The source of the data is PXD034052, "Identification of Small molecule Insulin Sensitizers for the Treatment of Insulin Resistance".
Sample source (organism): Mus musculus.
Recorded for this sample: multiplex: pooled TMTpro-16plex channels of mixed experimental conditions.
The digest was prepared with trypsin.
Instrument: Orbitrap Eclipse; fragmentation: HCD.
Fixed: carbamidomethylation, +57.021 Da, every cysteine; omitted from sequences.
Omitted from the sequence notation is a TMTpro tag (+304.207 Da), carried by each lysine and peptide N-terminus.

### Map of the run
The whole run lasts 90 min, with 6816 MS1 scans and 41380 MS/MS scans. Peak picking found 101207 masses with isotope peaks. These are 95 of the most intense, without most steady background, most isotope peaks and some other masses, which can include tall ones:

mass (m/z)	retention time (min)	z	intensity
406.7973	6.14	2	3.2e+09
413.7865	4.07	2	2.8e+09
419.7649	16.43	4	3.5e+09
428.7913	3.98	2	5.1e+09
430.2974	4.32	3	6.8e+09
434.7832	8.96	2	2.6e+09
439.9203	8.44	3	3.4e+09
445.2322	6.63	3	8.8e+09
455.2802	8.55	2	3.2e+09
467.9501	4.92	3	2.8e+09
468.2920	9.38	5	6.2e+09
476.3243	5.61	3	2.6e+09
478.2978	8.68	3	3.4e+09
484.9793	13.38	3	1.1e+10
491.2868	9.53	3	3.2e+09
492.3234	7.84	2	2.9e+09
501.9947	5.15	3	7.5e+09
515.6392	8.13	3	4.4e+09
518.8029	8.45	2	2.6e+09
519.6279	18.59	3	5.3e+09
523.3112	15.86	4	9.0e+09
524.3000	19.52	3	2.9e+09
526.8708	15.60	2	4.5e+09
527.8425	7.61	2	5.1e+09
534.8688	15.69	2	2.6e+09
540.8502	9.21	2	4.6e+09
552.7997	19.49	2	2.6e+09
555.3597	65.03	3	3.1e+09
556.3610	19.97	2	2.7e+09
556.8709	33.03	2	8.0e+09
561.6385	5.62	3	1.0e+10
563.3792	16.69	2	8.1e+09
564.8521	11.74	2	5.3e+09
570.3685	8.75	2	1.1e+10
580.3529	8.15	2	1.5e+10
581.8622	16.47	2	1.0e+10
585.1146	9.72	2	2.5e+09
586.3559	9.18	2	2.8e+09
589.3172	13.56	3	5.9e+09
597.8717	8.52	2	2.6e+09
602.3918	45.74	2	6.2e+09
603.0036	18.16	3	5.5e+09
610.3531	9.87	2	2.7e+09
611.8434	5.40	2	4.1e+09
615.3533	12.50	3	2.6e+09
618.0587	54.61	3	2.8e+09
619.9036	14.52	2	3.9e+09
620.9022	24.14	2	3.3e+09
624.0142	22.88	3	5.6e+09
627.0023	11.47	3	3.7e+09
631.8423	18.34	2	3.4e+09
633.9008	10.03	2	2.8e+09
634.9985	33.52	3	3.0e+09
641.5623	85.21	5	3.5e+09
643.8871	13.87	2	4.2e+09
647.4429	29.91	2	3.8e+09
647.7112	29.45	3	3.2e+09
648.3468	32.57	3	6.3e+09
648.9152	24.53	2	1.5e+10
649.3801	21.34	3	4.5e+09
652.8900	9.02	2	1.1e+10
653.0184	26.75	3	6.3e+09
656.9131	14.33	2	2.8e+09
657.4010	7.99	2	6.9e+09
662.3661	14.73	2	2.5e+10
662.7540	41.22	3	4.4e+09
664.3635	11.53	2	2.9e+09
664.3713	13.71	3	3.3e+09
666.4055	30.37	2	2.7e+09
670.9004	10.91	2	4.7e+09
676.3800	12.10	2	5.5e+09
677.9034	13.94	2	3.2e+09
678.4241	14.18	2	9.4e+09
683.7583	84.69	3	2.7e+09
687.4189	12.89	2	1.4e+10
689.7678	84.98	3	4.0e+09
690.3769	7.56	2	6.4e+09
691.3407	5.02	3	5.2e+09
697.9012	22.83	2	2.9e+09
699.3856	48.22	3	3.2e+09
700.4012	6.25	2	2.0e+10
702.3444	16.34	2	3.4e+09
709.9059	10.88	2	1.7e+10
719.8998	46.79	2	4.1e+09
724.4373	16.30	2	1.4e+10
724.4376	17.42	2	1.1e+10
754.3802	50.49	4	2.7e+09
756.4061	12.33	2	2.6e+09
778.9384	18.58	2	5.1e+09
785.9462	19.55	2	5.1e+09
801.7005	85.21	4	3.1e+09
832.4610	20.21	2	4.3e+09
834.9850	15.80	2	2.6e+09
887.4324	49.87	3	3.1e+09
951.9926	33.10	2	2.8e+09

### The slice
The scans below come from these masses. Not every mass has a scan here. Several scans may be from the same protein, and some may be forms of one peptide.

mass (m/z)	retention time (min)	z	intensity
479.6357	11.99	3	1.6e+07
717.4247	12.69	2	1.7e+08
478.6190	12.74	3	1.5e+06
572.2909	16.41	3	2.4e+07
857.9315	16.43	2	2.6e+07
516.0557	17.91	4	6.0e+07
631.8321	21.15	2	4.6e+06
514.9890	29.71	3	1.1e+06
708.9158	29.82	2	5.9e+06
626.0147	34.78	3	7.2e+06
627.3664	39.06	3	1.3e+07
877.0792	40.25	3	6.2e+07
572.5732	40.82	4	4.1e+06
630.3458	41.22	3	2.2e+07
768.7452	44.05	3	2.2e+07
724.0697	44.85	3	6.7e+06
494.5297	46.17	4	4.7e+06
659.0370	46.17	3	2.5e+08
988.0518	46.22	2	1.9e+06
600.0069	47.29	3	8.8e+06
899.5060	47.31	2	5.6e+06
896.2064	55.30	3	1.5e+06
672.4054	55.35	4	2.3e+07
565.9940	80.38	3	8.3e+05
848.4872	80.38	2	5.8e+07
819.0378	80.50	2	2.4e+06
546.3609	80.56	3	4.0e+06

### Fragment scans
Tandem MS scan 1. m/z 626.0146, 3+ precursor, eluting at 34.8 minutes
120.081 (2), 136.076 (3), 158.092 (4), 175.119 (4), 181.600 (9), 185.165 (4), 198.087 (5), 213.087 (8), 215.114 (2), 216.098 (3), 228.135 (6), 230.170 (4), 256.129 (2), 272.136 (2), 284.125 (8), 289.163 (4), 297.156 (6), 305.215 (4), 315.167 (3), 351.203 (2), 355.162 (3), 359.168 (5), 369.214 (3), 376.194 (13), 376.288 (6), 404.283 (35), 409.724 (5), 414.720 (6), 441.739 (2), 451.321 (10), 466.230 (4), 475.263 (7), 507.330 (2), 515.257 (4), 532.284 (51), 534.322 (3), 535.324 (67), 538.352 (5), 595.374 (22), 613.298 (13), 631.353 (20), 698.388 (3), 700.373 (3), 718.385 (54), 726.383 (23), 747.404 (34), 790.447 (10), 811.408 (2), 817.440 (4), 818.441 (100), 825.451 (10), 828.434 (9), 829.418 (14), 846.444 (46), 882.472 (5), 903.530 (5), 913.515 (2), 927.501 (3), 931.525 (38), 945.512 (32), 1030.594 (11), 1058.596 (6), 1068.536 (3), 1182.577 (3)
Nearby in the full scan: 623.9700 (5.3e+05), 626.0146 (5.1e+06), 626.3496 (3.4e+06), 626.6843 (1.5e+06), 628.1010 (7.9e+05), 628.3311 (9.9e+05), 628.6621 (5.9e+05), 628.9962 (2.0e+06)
Labelled peaks: 175.12 [y1 +R]; 289.16 [y3 +GG]; 376.19 [y4 +S]; 475.26 [y5 +V]; 532.28 [y6 +G]; 631.35 [y7 +V]; 718.39 [y8 +S]; 846.44 [y9 +Q]; 945.51 [y10 +V]; 1058.60 [y11 +I]; 404.28 [b1 +V]; 535.32 [b2 +M]; 747.40 [b4 +PN[Deamidated]]; 818.44 [b5 +A]; 931.53 [b6 +I]; 1030.59 [b7 +V]; 158.09 [y1-17]; 215.11 [y2-17]; 272.14 [y3-17]; 359.17 [y4-17]; 515.26 [y6-17]; 700.37 [y8-18]; 828.43 [y9-18]; 829.42 [y9-17]; 414.72 [y9-18^2+]; 927.50 [y10-18]; 913.52 [b6-18]; 376.29 [a1]; 507.33 [a2]; 790.45 [a5]; 903.53 [a6]; 198.09 [int(QS-18)]; 213.09 [int(PN[Deamidated])]; 216.10 [int(QS)]; 228.14 [int(VQ)]; 284.13 [int(PN[Deamidated]A)]; 297.16 [int(VQS-18)]; 315.17 [int(VQS)]; 305.22 [intact tag]
Top candidate: VMPN[Deamidated]AIVQSVGVSGGR, probability 95%

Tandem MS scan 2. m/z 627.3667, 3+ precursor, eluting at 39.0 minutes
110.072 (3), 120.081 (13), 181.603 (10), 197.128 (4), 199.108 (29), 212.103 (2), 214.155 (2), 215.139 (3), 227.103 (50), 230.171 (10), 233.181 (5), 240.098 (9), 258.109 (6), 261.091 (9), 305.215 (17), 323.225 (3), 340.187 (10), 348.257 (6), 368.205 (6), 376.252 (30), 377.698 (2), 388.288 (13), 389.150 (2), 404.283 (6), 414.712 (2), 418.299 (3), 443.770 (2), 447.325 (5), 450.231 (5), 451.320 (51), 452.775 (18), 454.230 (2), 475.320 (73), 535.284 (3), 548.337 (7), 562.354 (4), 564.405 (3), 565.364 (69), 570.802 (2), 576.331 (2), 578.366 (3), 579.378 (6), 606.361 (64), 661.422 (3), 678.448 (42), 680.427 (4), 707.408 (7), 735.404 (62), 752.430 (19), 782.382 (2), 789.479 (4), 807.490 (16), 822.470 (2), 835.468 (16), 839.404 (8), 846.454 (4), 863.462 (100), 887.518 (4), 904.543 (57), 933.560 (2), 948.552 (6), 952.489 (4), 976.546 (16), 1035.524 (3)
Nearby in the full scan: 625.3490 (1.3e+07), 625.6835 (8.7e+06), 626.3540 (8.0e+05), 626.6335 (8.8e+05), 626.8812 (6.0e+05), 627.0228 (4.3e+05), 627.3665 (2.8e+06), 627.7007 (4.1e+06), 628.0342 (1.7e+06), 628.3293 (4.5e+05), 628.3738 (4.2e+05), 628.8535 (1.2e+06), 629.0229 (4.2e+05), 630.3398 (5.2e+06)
Labelled peaks: 451.32 [y1 +K]; 565.36 [y2 +N]; 678.45 [y3 +I]; 807.49 [y4 +E]; 904.54 [y5 +P]; 452.78 [y5^2+]; 376.25 [b1 +A]; 475.32 [b2 +V]; 606.36 [b3 +M]; 735.40 [b4 +E]; 863.46 [b5 +Q]; 976.55 [b6 +I]; 548.34 [y2-17]; 661.42 [y3-17]; 789.48 [y4-18]; 887.52 [y5-17]; 443.77 [y5-18^2+]; 348.26 [a1]; 447.33 [a2]; 578.37 [a3]; 707.41 [a4]; 835.47 [a5]; 948.55 [a6]; 199.11 [int(PE-28)]; 227.10 [int(PE)]; 240.10 [int(EQ-18)]; 258.11 [int(EQ)]; 261.09 [int(ME)]; 340.19 [int(IPE)]; 389.15 [int(MEQ)]; 454.23 [int(PEIN)]; 305.22 [intact tag]
Top candidate: AVMEQIPEINK, probability 99%

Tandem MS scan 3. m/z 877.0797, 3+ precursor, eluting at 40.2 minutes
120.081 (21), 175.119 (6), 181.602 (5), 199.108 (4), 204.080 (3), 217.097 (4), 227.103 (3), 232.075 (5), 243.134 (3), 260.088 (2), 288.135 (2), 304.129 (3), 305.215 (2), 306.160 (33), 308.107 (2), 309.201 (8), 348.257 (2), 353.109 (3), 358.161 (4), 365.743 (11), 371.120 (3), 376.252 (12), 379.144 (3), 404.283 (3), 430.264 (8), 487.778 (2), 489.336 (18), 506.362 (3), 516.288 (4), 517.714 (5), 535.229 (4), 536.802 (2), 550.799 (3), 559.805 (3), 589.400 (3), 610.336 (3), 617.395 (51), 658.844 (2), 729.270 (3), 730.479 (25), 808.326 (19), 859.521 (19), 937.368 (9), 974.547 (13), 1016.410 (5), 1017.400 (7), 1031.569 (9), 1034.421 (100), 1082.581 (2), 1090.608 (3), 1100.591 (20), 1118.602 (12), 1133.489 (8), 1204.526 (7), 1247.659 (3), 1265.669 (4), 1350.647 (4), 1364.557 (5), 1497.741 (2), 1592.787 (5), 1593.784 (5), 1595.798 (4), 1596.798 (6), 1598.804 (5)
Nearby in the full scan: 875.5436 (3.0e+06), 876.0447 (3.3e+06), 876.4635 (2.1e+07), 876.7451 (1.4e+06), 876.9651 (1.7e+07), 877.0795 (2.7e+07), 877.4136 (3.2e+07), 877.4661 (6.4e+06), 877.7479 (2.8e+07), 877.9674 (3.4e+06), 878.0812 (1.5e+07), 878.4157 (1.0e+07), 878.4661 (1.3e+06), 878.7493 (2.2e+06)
Labelled peaks: 175.12 [y1 +R]; 306.16 [y2 +M]; 535.23 [y4 +ND]; 808.33 [y7 +GSE]; 937.37 [y8 +E]; 1034.42 [y9 +P]; 517.71 [y9^2+]; 1133.49 [y10 +V]; 1204.53 [y11 +A]; 1364.56 [y12 +C]; 376.25 [b1 +A]; 489.34 [b2 +L]; 617.40 [b3 +Q]; 730.48 [b4 +L]; 859.52 [b5 +E]; 974.55 [b6 +D]; 1031.57 [b7 +G]; 1118.60 [b8 +S]; 1265.67 [b9 +F]; 1595.80 [b12 +CAV]; 1016.41 [y9-18]; 1017.40 [y9-17]; 1100.59 [b8-18]; 1247.66 [b9-18]; 348.26 [a1]; 589.40 [a3]; 1090.61 [a8]; 199.11 [int(PE-28)]; 204.08 [int(CA-28)]; 227.10 [int(PE)]; 232.08 [int(CA)]; 243.13 [int(LE)]; 260.09 [int(DGS)]; 308.11 [int(FC)]; 358.16 [int(LED)]; 379.14 [int(FCA)]; 120.08 [Imm-F]; 305.22 [intact tag]; 1596.80 [b12 isotope]
Top candidate: ALQLEDGSFCAVPEGSENDMR, probability 99%

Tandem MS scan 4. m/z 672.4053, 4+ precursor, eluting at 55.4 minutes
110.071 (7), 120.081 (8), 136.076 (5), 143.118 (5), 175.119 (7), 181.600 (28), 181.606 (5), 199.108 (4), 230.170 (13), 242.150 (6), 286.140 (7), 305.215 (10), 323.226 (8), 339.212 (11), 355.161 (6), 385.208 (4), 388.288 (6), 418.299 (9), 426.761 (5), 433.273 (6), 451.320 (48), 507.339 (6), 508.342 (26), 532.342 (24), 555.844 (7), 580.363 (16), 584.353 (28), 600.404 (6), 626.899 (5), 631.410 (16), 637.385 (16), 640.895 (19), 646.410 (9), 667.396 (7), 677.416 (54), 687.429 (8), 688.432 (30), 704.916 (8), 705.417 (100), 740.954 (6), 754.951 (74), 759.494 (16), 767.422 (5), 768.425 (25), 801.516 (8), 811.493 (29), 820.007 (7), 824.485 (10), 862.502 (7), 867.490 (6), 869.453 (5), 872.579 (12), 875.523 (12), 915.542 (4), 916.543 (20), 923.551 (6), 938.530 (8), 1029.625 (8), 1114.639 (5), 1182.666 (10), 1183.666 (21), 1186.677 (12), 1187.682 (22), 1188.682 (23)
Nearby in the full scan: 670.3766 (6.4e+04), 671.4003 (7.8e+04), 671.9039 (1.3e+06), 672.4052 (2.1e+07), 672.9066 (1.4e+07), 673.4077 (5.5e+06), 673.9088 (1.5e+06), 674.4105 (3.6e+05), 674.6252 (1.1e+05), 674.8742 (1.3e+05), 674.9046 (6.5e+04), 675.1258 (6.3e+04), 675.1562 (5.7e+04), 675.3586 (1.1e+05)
Labelled peaks: 451.32 [y1 +K]; 580.36 [y2 +E]; 677.42 [y3 +P]; 339.21 [y3^2+]; 824.49 [y4 +F]; 555.84 [b5^2+]; 584.35 [b6^2+ +G]; 640.90 [b7^2+ +I]; 705.42 [b8^2+ +E]; 754.95 [b9^2+ +V]; 811.49 [b10^2+ +I]; 875.52 [b11^2+ +Q]; 923.55 [b12-17^2+]; 242.15 [int(IQ)]; 120.08 [Imm-F]; 305.22 [intact tag]
Top candidate: KSQASGIEVIQLFPEK, probability 99%

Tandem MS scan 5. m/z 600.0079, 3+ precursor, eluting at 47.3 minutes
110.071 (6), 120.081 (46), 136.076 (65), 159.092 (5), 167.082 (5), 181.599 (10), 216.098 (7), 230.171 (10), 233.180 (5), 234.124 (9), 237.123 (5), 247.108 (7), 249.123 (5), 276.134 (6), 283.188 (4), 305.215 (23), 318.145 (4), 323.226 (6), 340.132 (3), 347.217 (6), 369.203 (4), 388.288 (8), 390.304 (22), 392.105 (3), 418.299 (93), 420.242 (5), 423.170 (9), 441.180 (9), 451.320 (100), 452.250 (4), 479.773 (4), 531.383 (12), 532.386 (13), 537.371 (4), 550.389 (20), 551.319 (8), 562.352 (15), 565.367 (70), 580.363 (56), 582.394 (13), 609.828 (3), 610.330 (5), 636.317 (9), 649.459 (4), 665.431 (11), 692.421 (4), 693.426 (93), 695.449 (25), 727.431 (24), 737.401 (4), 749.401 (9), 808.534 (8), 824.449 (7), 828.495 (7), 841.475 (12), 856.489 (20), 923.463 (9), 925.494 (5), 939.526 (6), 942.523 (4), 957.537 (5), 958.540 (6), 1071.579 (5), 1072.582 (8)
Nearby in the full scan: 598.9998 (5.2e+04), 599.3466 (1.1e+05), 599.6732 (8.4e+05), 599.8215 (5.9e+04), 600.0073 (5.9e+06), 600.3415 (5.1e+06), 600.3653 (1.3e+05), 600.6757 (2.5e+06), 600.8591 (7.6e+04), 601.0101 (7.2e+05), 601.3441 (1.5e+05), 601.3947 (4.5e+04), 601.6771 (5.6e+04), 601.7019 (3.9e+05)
Labelled peaks: 451.32 [y1 +K]; 580.36 [y2 +E]; 727.43 [y3 +F]; 841.48 [y4 +N]; 942.52 [y5 +T]; 369.20 [y6^3+ +Y]; 418.30 [b1 +I]; 565.37 [b2 +F]; 693.43 [b3 +Q]; 856.49 [b4 +Y]; 957.54 [b5 +T]; 1071.58 [b6 +N]; 562.35 [y2-18]; 824.45 [y4-17]; 925.49 [y5-17]; 939.53 [b5-18]; 390.30 [a1]; 537.37 [a2]; 665.43 [a3]; 828.50 [a4]; 216.10 [int(TN)]; 276.13 [int(FQ)]; 120.08 [Imm-F]; 136.08 [Imm-Y]; 305.22 [intact tag]
Top candidate: IFQYTNFEK, probability 99%

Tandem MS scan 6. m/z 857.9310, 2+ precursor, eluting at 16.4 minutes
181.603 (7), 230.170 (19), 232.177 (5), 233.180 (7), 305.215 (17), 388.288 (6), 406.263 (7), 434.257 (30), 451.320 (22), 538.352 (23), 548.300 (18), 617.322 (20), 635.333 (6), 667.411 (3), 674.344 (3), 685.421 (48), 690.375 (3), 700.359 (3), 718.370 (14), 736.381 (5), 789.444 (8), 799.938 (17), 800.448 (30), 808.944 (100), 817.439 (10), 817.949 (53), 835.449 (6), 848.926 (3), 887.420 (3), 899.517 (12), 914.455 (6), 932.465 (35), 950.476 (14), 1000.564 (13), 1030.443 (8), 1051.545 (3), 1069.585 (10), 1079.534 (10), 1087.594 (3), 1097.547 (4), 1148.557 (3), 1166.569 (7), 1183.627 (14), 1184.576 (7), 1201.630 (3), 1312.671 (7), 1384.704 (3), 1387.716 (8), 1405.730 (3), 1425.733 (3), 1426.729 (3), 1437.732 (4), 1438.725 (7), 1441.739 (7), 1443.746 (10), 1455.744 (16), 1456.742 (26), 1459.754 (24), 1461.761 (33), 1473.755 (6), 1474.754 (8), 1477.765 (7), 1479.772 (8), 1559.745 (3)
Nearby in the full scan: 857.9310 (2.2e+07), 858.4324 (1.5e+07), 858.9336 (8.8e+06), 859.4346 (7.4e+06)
Labelled peaks: 451.32 [y1 +K]; 538.35 [y2 +S]; 685.42 [y3 +F]; 800.45 [y4 +D]; 899.52 [y5 +V]; 1000.56 [y6 +T]; 434.26 [b1 +E]; 548.30 [b2 +N]; 1030.44 [b6]; 667.41 [y3-18]; 1069.59 [y7-98]; 1183.63 [y8-98]; 617.32 [b3-98]; 718.37 [b4-98]; 817.44 [b5-98]; 932.47 [b6-98]; 1079.53 [b7-98]; 1166.57 [b8-98]; 406.26 [a1]; 808.94 [parent-98^2+]; 848.93 [parent-18^2+]; 305.22 [intact tag]
Top candidate: ENS[Phospho]TVDFSK, probability 85%; ENST[Phospho]VDFSK, probability 10%
Localization is not certain.

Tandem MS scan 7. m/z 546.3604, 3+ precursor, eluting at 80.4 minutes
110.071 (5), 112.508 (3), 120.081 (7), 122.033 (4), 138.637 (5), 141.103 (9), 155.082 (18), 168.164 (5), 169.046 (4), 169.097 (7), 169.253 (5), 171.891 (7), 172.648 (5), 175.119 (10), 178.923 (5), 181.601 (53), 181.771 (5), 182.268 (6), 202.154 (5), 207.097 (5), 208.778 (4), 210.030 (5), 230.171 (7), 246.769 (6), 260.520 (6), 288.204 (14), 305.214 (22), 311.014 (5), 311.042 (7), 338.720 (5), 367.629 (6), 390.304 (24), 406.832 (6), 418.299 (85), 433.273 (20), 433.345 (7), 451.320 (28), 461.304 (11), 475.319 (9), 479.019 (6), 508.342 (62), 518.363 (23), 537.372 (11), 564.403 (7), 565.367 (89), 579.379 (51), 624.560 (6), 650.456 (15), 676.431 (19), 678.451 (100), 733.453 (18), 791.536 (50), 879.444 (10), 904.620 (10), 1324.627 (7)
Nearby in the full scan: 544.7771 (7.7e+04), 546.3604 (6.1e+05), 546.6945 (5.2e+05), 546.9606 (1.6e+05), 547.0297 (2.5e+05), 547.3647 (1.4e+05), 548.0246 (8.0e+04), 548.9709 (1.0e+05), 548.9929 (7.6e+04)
Labelled peaks: 451.32 [y1 +K]; 508.34 [y2 +G]; 579.38 [y3 +A]; 676.43 [y4 +P]; 338.72 [y4^2+]; 733.45 [y5 +G]; 418.30 [b1 +L]; 565.37 [b2 +F]; 678.45 [b3 +L]; 791.54 [b4 +L]; 904.62 [b5 +L]; 390.30 [a1]; 537.37 [a2]; 650.46 [a3]; 141.10 [int(PA-28)]; 155.08 [int(GP)]; 169.10 [int(PA)]; 120.08 [Imm-F]; 305.21 [intact tag]
Top candidate: LFLLLGPAGK, probability 99%

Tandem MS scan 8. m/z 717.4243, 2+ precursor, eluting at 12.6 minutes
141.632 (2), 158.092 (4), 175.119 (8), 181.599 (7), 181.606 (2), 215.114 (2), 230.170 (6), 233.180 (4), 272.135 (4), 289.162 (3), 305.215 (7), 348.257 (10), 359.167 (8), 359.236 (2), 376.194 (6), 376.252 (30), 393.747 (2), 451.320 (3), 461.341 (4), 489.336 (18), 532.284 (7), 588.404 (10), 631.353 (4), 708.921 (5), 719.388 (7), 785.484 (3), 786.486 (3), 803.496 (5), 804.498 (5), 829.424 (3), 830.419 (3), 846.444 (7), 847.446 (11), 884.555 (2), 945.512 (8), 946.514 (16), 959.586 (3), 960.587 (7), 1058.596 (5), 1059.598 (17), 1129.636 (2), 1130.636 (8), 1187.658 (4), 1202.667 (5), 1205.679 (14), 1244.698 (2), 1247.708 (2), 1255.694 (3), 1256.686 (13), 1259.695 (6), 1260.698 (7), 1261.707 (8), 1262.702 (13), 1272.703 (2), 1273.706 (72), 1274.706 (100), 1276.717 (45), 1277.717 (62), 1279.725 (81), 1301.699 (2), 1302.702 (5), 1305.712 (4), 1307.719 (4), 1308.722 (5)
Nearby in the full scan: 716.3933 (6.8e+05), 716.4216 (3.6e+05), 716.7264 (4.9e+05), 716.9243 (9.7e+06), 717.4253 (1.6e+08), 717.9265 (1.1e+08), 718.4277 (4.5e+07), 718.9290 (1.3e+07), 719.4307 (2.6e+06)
Relative to scan 1, the neutral mass is about 442.19 Da lighter. Recurring here: that scan's y1, y3, y4, y6, y7, y9, y10 and y11. Shifted by that mass: scan 1's b5 to 376.25 (b1 here), b6 to 489.34 (b2 here), b7 to 588.40 (b3 here).
Labelled peaks: 175.12 [y1 +R]; 289.16 [y3 +GG]; 376.19 [y4 +S]; 532.28 [y6 +GV]; 631.35 [y7 +V]; 846.44 [y9 +QS]; 945.51 [y10 +V]; 1058.60 [y11 +I]; 376.25 [b1 +A]; 489.34 [b2 +I]; 588.40 [b3 +V]; 803.50 [b5 +QS]; 959.59 [b7 +VG]; 158.09 [y1-17]; 215.11 [y2-17]; 272.14 [y3-17]; 359.17 [y4-17]; 829.42 [y9-17]; 785.48 [b5-18]; 884.56 [b6-18]; 348.26 [a1]; 461.34 [a2]; 305.22 [intact tag]
Top candidate: AIVQSVGVSGGR, probability 99%

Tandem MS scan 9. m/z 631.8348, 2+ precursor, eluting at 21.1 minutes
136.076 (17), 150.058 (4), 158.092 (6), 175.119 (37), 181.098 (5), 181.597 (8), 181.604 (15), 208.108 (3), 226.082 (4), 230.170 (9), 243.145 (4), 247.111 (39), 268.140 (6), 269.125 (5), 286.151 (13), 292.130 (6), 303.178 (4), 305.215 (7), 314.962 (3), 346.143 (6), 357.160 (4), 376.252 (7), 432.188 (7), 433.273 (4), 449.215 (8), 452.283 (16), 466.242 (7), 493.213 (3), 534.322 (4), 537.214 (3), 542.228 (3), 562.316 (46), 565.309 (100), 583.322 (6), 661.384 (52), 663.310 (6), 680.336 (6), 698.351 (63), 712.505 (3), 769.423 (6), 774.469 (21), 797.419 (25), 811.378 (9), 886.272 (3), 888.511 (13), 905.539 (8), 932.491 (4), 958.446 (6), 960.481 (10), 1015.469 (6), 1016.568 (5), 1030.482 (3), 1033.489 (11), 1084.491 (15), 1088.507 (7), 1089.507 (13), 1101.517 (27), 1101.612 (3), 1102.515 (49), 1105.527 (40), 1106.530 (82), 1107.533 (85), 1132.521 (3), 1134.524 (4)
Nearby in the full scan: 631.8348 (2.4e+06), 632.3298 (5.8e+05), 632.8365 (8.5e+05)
Labelled peaks: 175.12 [y1 +R]; 303.18 [y2 +Q]; 466.24 [y3 +Y]; 565.31 [y4 +V]; 680.34 [y5 +D]; 811.38 [y6 +M]; 452.28 [b1 +F]; 583.32 [b2 +M]; 698.35 [b3 +D]; 797.42 [b4 +V]; 960.48 [b5 +Y]; 158.09 [y1-17]; 286.15 [y2-17]; 449.22 [y3-17]; 663.31 [y5-17]; 769.42 [a4]; 932.49 [a5]; 346.14 [int(MDV)]; 136.08 [Imm-Y]; 305.22 [intact tag]
Top candidate: FMDVYQR, probability 90%

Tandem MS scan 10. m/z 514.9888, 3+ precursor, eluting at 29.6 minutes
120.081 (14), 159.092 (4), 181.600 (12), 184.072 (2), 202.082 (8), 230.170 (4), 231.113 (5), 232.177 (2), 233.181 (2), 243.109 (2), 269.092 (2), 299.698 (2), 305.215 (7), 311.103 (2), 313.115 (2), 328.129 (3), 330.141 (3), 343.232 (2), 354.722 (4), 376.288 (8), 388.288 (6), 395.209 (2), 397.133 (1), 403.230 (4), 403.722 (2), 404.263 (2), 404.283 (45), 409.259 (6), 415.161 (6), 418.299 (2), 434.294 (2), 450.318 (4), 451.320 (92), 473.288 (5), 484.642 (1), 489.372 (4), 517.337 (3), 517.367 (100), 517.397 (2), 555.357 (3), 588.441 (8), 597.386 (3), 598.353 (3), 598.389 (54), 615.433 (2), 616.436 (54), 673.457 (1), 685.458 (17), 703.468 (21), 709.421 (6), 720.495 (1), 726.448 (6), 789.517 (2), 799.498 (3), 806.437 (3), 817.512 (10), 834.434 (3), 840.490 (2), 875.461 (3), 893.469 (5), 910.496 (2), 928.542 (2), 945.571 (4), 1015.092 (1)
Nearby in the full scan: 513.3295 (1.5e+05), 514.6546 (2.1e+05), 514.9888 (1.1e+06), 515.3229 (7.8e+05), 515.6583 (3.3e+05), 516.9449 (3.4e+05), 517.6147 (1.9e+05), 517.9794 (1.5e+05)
Labelled peaks: 451.32 [y1 +K]; 598.39 [y2 +F]; 299.70 [y2^2+]; 726.45 [y3 +Q]; 840.49 [y4 +N]; 404.28 [b1 +V]; 517.37 [b2 +L]; 616.44 [b3 +V]; 703.47 [b4 +S]; 817.51 [b5 +N]; 945.57 [b6 +Q]; 434.29 [y1-17]; 709.42 [y3-17]; 910.50 [y5-17]; 685.46 [b4-18]; 799.50 [b5-18]; 928.54 [b6-17]; 376.29 [a1]; 489.37 [a2]; 588.44 [a3]; 789.52 [a5]; 184.07 [int(SN-18)]; 202.08 [int(SN)]; 243.11 [int(NQ)]; 330.14 [int(SNQ)]; 120.08 [Imm-F]; 305.22 [intact tag]
Top candidate: VLVSNQFK, probability 99%

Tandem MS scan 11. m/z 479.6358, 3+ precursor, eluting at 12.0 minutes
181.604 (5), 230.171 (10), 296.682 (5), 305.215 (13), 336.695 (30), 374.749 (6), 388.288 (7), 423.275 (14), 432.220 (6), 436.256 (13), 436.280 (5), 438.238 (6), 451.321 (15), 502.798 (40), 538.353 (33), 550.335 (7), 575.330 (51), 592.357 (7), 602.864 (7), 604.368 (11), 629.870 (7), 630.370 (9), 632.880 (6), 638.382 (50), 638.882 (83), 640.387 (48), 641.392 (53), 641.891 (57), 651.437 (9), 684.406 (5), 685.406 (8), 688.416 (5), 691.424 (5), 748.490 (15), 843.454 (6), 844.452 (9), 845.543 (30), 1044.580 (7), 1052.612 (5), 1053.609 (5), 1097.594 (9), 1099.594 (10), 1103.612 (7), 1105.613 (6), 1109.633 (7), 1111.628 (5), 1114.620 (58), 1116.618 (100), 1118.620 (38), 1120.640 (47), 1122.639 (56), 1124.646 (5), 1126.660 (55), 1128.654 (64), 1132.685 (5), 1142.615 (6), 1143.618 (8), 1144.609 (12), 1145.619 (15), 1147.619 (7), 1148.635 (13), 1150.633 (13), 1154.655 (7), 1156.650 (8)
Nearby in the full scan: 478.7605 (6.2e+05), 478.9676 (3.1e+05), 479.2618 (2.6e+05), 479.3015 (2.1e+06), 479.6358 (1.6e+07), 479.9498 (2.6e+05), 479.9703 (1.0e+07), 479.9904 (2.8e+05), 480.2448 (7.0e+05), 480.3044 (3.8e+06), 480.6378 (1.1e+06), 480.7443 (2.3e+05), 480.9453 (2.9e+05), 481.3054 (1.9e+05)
Labelled peaks: 451.32 [y1 +K]; 538.35 [y2 +S]; 651.44 [y3 +L]; 748.49 [y4 +P]; 374.75 [y4^2+]; 845.54 [y5 +P]; 423.28 [y5^2+]; 436.26 [b1 +M]; 592.36 [b2 +R]; 296.68 [b2^2+]; 575.33 [b2-17]; 336.70 [b3-17^2+]; 305.22 [intact tag]
Top candidate: MRPPLSK, probability 99%

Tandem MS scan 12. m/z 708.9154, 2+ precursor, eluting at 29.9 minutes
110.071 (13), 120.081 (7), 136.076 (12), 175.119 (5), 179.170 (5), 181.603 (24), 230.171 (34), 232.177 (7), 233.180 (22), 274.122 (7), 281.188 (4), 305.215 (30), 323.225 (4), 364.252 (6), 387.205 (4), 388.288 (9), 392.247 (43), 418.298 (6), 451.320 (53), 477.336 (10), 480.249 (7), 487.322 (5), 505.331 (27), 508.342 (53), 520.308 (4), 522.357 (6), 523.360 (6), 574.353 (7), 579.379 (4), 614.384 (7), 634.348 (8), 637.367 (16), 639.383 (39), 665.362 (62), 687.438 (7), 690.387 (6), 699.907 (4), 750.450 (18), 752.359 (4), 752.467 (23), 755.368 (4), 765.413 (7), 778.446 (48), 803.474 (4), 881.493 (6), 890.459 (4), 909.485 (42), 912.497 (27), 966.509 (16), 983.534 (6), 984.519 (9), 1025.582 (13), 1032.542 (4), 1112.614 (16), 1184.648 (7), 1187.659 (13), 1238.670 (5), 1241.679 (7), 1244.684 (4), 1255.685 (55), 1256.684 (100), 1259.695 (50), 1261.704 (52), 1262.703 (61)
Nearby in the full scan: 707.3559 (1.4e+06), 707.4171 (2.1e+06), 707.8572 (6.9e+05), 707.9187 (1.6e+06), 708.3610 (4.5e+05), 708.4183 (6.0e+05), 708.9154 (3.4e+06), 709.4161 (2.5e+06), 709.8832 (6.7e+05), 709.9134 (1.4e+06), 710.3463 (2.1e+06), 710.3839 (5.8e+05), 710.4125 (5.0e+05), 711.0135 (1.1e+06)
Labelled peaks: 451.32 [y1 +K]; 508.34 [y2 +G]; 639.38 [y3 +M]; 752.47 [y4 +L]; 912.50 [y5 +C]; 1025.58 [y6 +L]; 392.25 [b1 +S]; 505.33 [b2 +L]; 665.36 [b3 +C]; 778.45 [b4 +L]; 909.49 [b5 +M]; 966.51 [b6 +G]; 487.32 [b2-18]; 364.25 [a1]; 477.34 [a2]; 637.37 [a3]; 750.45 [a4]; 881.49 [a5]; 699.91 [parent-18^2+]; 274.12 [int(LC)]; 387.21 [int(LCL)]; 305.22 [intact tag]
Top candidate: SLCLMGK, probability 99%

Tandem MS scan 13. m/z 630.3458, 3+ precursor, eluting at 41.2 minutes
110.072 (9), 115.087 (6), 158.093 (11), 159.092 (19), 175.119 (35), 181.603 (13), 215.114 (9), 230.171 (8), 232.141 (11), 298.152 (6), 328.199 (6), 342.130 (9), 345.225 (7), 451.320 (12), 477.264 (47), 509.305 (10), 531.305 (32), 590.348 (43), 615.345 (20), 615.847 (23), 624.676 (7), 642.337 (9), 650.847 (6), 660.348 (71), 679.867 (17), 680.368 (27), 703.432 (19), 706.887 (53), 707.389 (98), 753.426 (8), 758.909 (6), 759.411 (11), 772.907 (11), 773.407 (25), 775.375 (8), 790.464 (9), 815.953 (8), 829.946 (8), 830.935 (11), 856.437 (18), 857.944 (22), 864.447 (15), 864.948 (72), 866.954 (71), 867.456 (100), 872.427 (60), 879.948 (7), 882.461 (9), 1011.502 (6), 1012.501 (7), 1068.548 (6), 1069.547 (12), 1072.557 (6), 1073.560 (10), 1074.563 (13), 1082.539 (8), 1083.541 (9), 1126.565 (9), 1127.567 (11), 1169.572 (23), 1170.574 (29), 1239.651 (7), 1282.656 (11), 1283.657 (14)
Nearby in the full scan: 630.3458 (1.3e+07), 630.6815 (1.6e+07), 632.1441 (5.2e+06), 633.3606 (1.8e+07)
Labelled peaks: 175.12 [y1 +R]; 232.14 [y2 +G]; 345.23 [y3 +L]; 531.31 [y4 +W]; 660.35 [y5 +E]; 775.38 [y6 +D]; 872.43 [y7 +P]; 706.89 [y12^2+]; 477.26 [b2 +GD]; 590.35 [b3 +I]; 703.43 [b4 +L]; 790.46 [b5 +S]; 509.31 [b7^2+ +AR]; 615.35 [b9^2+ +PD]; 679.87 [b10^2+ +E]; 772.91 [b11^2+ +W]; 158.09 [y1-17]; 215.11 [y2-17]; 328.20 [y3-17]; 642.34 [y5-18]; 1011.50 [y8-17]; 1082.54 [y9-17]; 1169.57 [y10-17]; 1282.66 [y11-17]; 624.68 [parent-17^3+]; 342.13 [int(PDE)]; 159.09 [Imm-W]; 615.85 [b9^2+ isotope]; 680.37 [b10^2+ isotope]; 1012.50 [y8-17 isotope]; 1083.54 [y9-17 isotope]; 1170.57 [y10-17 isotope]; 1283.66 [y11-17 isotope]
Top candidate: GDILSARPDEWLGR, probability 99%

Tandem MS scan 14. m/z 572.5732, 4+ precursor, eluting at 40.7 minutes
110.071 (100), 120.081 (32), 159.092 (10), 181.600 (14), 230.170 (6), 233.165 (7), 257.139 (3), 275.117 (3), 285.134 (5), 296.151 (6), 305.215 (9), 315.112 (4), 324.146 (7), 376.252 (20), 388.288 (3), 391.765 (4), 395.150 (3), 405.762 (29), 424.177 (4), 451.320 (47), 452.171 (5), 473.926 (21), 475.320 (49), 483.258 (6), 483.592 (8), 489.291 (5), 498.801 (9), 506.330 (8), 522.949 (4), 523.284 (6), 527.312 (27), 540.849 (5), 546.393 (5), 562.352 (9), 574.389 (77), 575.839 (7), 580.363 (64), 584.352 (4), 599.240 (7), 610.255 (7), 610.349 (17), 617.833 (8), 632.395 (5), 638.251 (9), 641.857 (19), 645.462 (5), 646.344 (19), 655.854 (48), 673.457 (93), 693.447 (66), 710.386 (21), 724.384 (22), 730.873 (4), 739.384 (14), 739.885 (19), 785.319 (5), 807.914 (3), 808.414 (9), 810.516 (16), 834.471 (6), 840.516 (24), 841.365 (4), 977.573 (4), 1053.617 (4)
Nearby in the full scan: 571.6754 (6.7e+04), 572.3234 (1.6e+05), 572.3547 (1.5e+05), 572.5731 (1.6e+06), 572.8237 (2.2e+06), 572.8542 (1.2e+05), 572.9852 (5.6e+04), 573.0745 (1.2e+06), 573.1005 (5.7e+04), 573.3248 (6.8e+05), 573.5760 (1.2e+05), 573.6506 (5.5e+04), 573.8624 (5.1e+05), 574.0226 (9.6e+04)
Labelled peaks: 451.32 [y1 +K]; 580.36 [y2 +E]; 693.45 [y3 +L]; 840.52 [y4 +F]; 977.57 [y5 +H]; 489.29 [y5^2+]; 617.83 [y7^2+ +PC]; 646.34 [y8^2+ +G]; 739.38 [y9^2+ +W]; 807.91 [y10^2+ +H]; 376.25 [b1 +A]; 475.32 [b2 +V]; 574.39 [b3 +V]; 673.46 [b4 +V]; 810.52 [b5 +H]; 405.76 [b5^2+]; 498.80 [b6^2+ +W]; 1053.62 [b7 +G]; 527.31 [b7^2+]; 575.84 [b8^2+ +P]; 655.85 [b9^2+ +C]; 724.38 [b10^2+ +H]; 483.26 [b10^3+]; 562.35 [y2-18]; 730.87 [y9-17^2+]; 546.39 [a3]; 645.46 [a4]; 257.14 [int(HF-28)]; 285.13 [int(HF)]; 296.15 [int(HW-28)]; 315.11 [int(GPC)]; 324.15 [int(HW)]; 395.15 [int(PCH)]; 452.17 [int(GPCH)]; 110.07 [Imm-H]; 120.08 [Imm-F]; 159.09 [Imm-W]; 305.22 [intact tag]; 483.59 [b10^3+ isotope]; 739.89 [y9^2+ isotope]
Top candidate: AVVVHWGPCHFLEK, probability 99%

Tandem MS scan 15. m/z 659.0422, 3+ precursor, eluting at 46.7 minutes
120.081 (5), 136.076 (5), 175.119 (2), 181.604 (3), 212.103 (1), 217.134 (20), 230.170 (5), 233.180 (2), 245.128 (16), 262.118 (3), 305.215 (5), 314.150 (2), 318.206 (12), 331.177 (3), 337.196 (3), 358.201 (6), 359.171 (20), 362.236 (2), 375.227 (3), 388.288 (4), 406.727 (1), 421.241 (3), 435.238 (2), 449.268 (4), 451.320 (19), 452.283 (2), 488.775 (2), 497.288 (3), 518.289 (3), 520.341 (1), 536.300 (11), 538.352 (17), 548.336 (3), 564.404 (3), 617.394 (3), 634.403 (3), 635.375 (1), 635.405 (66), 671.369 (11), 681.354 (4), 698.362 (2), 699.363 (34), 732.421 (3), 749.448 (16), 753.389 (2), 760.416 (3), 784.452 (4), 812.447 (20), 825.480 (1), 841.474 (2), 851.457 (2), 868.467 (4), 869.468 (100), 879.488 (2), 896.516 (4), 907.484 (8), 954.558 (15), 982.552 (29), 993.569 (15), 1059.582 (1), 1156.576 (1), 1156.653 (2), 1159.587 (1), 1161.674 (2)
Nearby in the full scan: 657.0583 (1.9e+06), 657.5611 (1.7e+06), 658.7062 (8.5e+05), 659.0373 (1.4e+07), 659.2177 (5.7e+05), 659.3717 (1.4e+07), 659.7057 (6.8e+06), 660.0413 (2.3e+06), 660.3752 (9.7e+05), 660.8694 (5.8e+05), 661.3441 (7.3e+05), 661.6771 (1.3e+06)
Labelled peaks: 451.32 [y1 +K]; 538.35 [y2 +S]; 635.41 [y3 +P]; 318.21 [y3^2+]; 749.45 [y4 +N]; 375.23 [y4^2+]; 896.52 [y5 +F]; 993.57 [y6 +P]; 497.29 [y6^2+]; 362.24 [b1 +G]; 449.27 [b2 +S]; 536.30 [b3 +S]; 699.36 [b4 +Y]; 812.45 [b5 +L]; 869.47 [b6 +G]; 982.55 [b7 +I]; 520.34 [y2-18]; 617.39 [y3-18]; 732.42 [y4-17]; 879.49 [y5-17]; 488.78 [y6-17^2+]; 518.29 [b3-18]; 681.35 [b4-18]; 851.46 [b6-18]; 671.37 [a4]; 784.45 [a5]; 841.47 [a6]; 954.56 [a7]; 212.10 [int(NP)]; 217.13 [int(PF-28)]; 245.13 [int(PF)]; 262.12 [int(FN)]; 359.17 [int(PFN)]; 120.08 [Imm-F]; 136.08 [Imm-Y]; 305.22 [intact tag]
Top candidate: GSSYLGIPFNPSK, probability 99%

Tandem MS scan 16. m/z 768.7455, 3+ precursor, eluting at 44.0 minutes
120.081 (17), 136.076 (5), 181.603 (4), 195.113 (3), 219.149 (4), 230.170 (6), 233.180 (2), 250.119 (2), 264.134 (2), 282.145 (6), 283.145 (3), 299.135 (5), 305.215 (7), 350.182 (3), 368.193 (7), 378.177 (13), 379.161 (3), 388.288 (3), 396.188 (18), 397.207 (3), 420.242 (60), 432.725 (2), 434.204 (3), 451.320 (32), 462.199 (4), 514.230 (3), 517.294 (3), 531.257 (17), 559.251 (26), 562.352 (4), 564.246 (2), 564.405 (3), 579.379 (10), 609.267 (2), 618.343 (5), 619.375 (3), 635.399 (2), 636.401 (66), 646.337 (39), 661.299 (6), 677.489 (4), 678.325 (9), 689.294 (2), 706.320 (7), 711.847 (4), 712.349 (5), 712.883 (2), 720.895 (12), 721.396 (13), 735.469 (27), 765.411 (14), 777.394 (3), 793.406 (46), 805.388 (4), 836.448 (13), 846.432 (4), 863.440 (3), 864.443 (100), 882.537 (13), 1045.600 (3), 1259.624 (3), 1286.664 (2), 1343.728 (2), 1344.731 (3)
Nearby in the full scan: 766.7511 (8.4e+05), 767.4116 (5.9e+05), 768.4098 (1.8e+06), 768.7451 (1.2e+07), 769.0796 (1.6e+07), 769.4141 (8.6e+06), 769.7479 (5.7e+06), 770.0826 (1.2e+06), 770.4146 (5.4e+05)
Labelled peaks: 451.32 [y1 +K]; 579.38 [y2 +Q]; 636.40 [y3 +G]; 735.47 [y4 +V]; 882.54 [y5 +F]; 1045.60 [y6 +Y]; 1343.73 [y9 +PSN]; 720.90 [y10^2+ +P]; 420.24 [b1 +D]; 517.29 [b2 +P]; 646.34 [b3 +E]; 793.41 [b4 +F]; 864.44 [b5 +A]; 1259.62 [b9]; 562.35 [y2-17]; 619.38 [y3-17]; 846.43 [b5-18]; 618.34 [a3]; 765.41 [a4]; 836.45 [a5]; 195.11 [int(PP)]; 264.13 [int(PPS-18)]; 282.15 [int(PPS)]; 299.14 [int(PSN)]; 396.19 [int(PPSN)]; 462.20 [int(PSNY)]; 559.25 [int(PPSNY)]; 609.27 [int(PSNYF)]; 706.32 [int(PPSNYF)]; 120.08 [Imm-F]; 136.08 [Imm-Y]; 305.22 [intact tag]; 721.40 [y10^2+ isotope]; 1344.73 [y9 isotope]
Top candidate: DPEFAPPSNYFVGQK, probability 99%

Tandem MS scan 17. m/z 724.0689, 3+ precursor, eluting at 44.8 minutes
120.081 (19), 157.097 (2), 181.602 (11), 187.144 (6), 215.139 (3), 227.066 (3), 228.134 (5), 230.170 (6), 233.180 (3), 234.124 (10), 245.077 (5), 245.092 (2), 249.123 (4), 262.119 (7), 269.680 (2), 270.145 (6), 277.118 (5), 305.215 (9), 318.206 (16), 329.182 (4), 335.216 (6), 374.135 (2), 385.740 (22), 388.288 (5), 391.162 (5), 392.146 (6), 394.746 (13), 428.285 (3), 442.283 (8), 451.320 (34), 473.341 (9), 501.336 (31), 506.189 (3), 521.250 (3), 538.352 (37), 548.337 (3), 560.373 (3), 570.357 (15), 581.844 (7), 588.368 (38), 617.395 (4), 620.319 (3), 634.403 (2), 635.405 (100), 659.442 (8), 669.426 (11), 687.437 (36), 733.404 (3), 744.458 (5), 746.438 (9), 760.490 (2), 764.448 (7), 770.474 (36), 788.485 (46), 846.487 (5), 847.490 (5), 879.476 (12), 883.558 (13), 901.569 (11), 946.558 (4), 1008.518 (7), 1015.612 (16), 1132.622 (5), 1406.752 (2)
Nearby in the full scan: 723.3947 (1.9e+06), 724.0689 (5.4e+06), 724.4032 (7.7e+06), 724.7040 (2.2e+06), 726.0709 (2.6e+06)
Labelled peaks: 451.32 [y1 +K]; 538.35 [y2 +S]; 269.68 [y2^2+]; 635.41 [y3 +P]; 318.21 [y3^2+]; 764.45 [y4 +E]; 879.48 [y5 +D]; 1008.52 [y6 +E]; 501.34 [b2 +PV]; 588.37 [b3 +S]; 687.44 [b4 +V]; 788.49 [b5 +T]; 901.57 [b6 +I]; 1015.61 [b7 +N]; 1406.75 [b10 +FED]; 617.40 [y3-18]; 746.44 [y4-18]; 570.36 [b3-18]; 669.43 [b4-18]; 770.47 [b5-18]; 883.56 [b6-18]; 473.34 [a2]; 560.37 [a3]; 659.44 [a4]; 760.49 [a5]; 187.14 [int(TI-28)]; 215.14 [int(TI)]; 227.07 [int(ED-18)]; 228.13 [int(IN)]; 234.12 [int(NF-28)]; 245.08 [int(ED)]; 249.12 [int(FE-28)]; 262.12 [int(NF)]; 277.12 [int(FE)]; 329.18 [int(TIN)]; 374.14 [int(FED-18)]; 391.16 [int(NFE)]; 392.15 [int(FED)]; 506.19 [int(NFED)]; 120.08 [Imm-F]; 305.22 [intact tag]
Top candidate: PVSVTINFEDEPSK, probability 99%

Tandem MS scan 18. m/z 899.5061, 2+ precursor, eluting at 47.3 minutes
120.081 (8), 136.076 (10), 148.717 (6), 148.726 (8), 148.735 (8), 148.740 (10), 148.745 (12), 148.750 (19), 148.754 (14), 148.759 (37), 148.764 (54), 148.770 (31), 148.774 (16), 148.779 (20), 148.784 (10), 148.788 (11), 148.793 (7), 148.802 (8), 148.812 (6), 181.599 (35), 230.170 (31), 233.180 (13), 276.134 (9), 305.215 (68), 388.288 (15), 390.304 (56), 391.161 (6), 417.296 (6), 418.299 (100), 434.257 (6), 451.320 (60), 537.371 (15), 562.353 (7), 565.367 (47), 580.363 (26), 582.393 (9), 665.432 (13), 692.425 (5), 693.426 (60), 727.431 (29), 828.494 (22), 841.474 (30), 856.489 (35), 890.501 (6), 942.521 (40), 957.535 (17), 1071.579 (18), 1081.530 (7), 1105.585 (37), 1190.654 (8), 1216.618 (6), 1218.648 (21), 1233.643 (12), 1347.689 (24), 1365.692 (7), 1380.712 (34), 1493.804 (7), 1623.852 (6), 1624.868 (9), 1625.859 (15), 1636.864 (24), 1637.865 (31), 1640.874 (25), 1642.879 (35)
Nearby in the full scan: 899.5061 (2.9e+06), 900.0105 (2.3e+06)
The same neutral mass as scan 5, at another charge and at about the same time. The peaks in common include that scan's b4, b5, b6, y1, y2, y3, y4 and y5.
Labelled peaks: 451.32 [y1 +K]; 580.36 [y2 +E]; 727.43 [y3 +F]; 841.47 [y4 +N]; 942.52 [y5 +T]; 1105.59 [y6 +Y]; 1233.64 [y7 +Q]; 1380.71 [y8 +F]; 418.30 [b1 +I]; 565.37 [b2 +F]; 693.43 [b3 +Q]; 856.49 [b4 +Y]; 957.54 [b5 +T]; 1071.58 [b6 +N]; 1218.65 [b7 +F]; 1347.69 [b8 +E]; 562.35 [y2-18]; 1216.62 [y7-17]; 390.30 [a1]; 537.37 [a2]; 665.43 [a3]; 828.49 [a4]; 1190.65 [a7]; 890.50 [parent-18^2+]; 276.13 [int(FQ)]; 391.16 [int(NFE)]; 120.08 [Imm-F]; 136.08 [Imm-Y]; 305.22 [intact tag]
Top candidate: IFQYTNFEK, probability 99%

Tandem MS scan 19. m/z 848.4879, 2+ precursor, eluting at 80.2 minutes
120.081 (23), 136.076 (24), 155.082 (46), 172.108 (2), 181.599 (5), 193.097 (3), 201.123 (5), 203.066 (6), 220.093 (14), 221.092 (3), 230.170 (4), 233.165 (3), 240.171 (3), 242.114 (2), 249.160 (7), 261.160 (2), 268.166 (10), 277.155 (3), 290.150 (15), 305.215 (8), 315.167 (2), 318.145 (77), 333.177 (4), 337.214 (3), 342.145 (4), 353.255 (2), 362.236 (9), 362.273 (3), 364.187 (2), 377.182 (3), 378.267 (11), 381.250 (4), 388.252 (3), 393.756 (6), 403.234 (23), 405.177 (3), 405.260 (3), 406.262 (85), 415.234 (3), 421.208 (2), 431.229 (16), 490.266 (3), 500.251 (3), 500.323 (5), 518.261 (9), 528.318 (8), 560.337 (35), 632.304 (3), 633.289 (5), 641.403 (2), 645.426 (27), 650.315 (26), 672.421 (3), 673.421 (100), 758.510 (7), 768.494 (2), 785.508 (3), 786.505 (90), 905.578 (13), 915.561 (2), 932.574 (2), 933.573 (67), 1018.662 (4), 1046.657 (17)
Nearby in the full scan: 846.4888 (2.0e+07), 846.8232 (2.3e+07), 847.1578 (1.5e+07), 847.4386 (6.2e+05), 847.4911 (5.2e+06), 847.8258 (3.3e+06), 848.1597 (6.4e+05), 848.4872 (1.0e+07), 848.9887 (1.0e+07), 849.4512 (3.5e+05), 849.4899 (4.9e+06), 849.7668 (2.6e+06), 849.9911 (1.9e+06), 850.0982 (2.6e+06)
Labelled peaks: 220.09 [y2 +SN]; 333.18 [y3 +L]; 650.32 [y6 +PGY]; 406.26 [b1 +T]; 560.34 [b3 +PG]; 673.42 [b4 +I]; 786.51 [b5 +I]; 933.57 [b6 +F]; 1046.66 [b7 +I]; 203.07 [y2-17]; 315.17 [y3-18]; 632.30 [y6-18]; 633.29 [y6-17]; 768.49 [b5-18]; 915.56 [b6-18]; 378.27 [a1]; 645.43 [a4]; 758.51 [a5]; 905.58 [a6]; 1018.66 [a7]; 155.08 [int(PG)]; 193.10 [int(GY-28)]; 201.12 [int(LS)]; 221.09 [int(GY)]; 233.17 [int(IF-28)]; 249.16 [int(YL-28)]; 261.16 [int(IF)]; 268.17 [int(PGI)]; 277.16 [int(YL)]; 318.15 [int(PGY)]; 364.19 [int(YLS)]; 381.25 [int(PGII)]; 415.23 [int(FIPG)]; 421.21 [int(GYLS)]; 431.23 [int(IPGY)]; 518.26 [int(PGYLS)]; 528.32 [int(PGIIF)]; 641.40 [int(PGIIFI)]; 120.08 [Imm-F]; 136.08 [Imm-Y]; 305.22 [intact tag]
Top candidate: TPGIIFIPGYLSN, probability 99%

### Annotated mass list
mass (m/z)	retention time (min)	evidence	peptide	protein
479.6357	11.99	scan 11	MRPPLSK	Aifm1
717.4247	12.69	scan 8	AIVQSVGVSGGR	Aifm1
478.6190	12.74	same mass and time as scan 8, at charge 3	AIVQSVGVSGGR	Aifm1
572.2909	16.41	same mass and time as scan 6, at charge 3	ENS[Phospho]TVDFSK (site uncertain)	Slc4a7 (or a close relative)
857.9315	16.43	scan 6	ENS[Phospho]TVDFSK (site uncertain)	Slc4a7 (or a close relative)
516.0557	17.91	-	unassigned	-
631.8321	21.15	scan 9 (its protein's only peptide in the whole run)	FMDVYQR	Vegfa (rests on one peptide)
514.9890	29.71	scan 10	VLVSNQFK	Xpo5
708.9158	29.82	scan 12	SLCLMGK	Pggt1b
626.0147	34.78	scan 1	VMPN[Deamidated]AIVQSVGVSGGR	Aifm1
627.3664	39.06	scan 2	AVMEQIPEINK	Xpo5
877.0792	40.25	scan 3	ALQLEDGSFCAVPEGSENDMR	Pggt1b
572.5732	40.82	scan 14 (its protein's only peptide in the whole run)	AVVVHWGPCHFLEK	Sppl2a (rests on one peptide)
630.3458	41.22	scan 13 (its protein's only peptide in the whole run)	GDILSARPDEWLGR	Hexosyltransferase (Q80TE1) (rests on one peptide)
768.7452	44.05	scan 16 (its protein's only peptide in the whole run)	DPEFAPPSNYFVGQK	Ccdc174 (rests on one peptide)
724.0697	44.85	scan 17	PVSVTINFEDEPSK	Slc4a7
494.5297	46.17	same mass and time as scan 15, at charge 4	GSSYLGIPFNPSK	Pggt1b
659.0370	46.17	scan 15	GSSYLGIPFNPSK	Pggt1b
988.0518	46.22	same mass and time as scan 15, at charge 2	GSSYLGIPFNPSK	Pggt1b
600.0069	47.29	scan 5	IFQYTNFEK	Pggt1b
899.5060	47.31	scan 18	IFQYTNFEK	Pggt1b
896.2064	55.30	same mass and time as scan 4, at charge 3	KSQASGIEVIQLFPEK	Aifm1
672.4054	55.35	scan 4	KSQASGIEVIQLFPEK	Aifm1
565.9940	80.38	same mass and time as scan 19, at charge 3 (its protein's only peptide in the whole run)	TPGIIFIPGYLSN	Abhd10 (rests on one peptide)
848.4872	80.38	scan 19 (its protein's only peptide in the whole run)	TPGIIFIPGYLSN	Abhd10 (rests on one peptide)
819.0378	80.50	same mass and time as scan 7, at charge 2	LFLLLGPAGK	Slc4a7
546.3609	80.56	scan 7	LFLLLGPAGK	Slc4a7

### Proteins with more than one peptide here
- Scans 1, 4, 8 and 11: 4 peptides of Apoptosis-inducing factor 1, mitochondrial (Aifm1, Q9Z0X1). These scans cover residues 170-176, 321-336 and 362-377 of its 612 residues.
- Scans 2 and 10: 2 peptides of Exportin-5 (Xpo5, Q924C1). These scans cover residues 653-660 and 1113-1123 of its 1204 residues.
- Scans 3, 5, 12, 15 and 18: 4 peptides of Geranylgeranyl transferase type-1 subunit beta (Pggt1b, Q8BUY9). These scans cover residues 97-109, 153-173, 229-235 and 285-293 of its 377 residues.
- Scans 6, 7 and 17: 3 peptides of Sodium bicarbonate cotransporter 3 (Slc4a7, Q8BTY2). These scans cover residues 273-281, 336-345 and 1012-1025 of its 1034 residues. 1 of the peptides could also come from a close relative.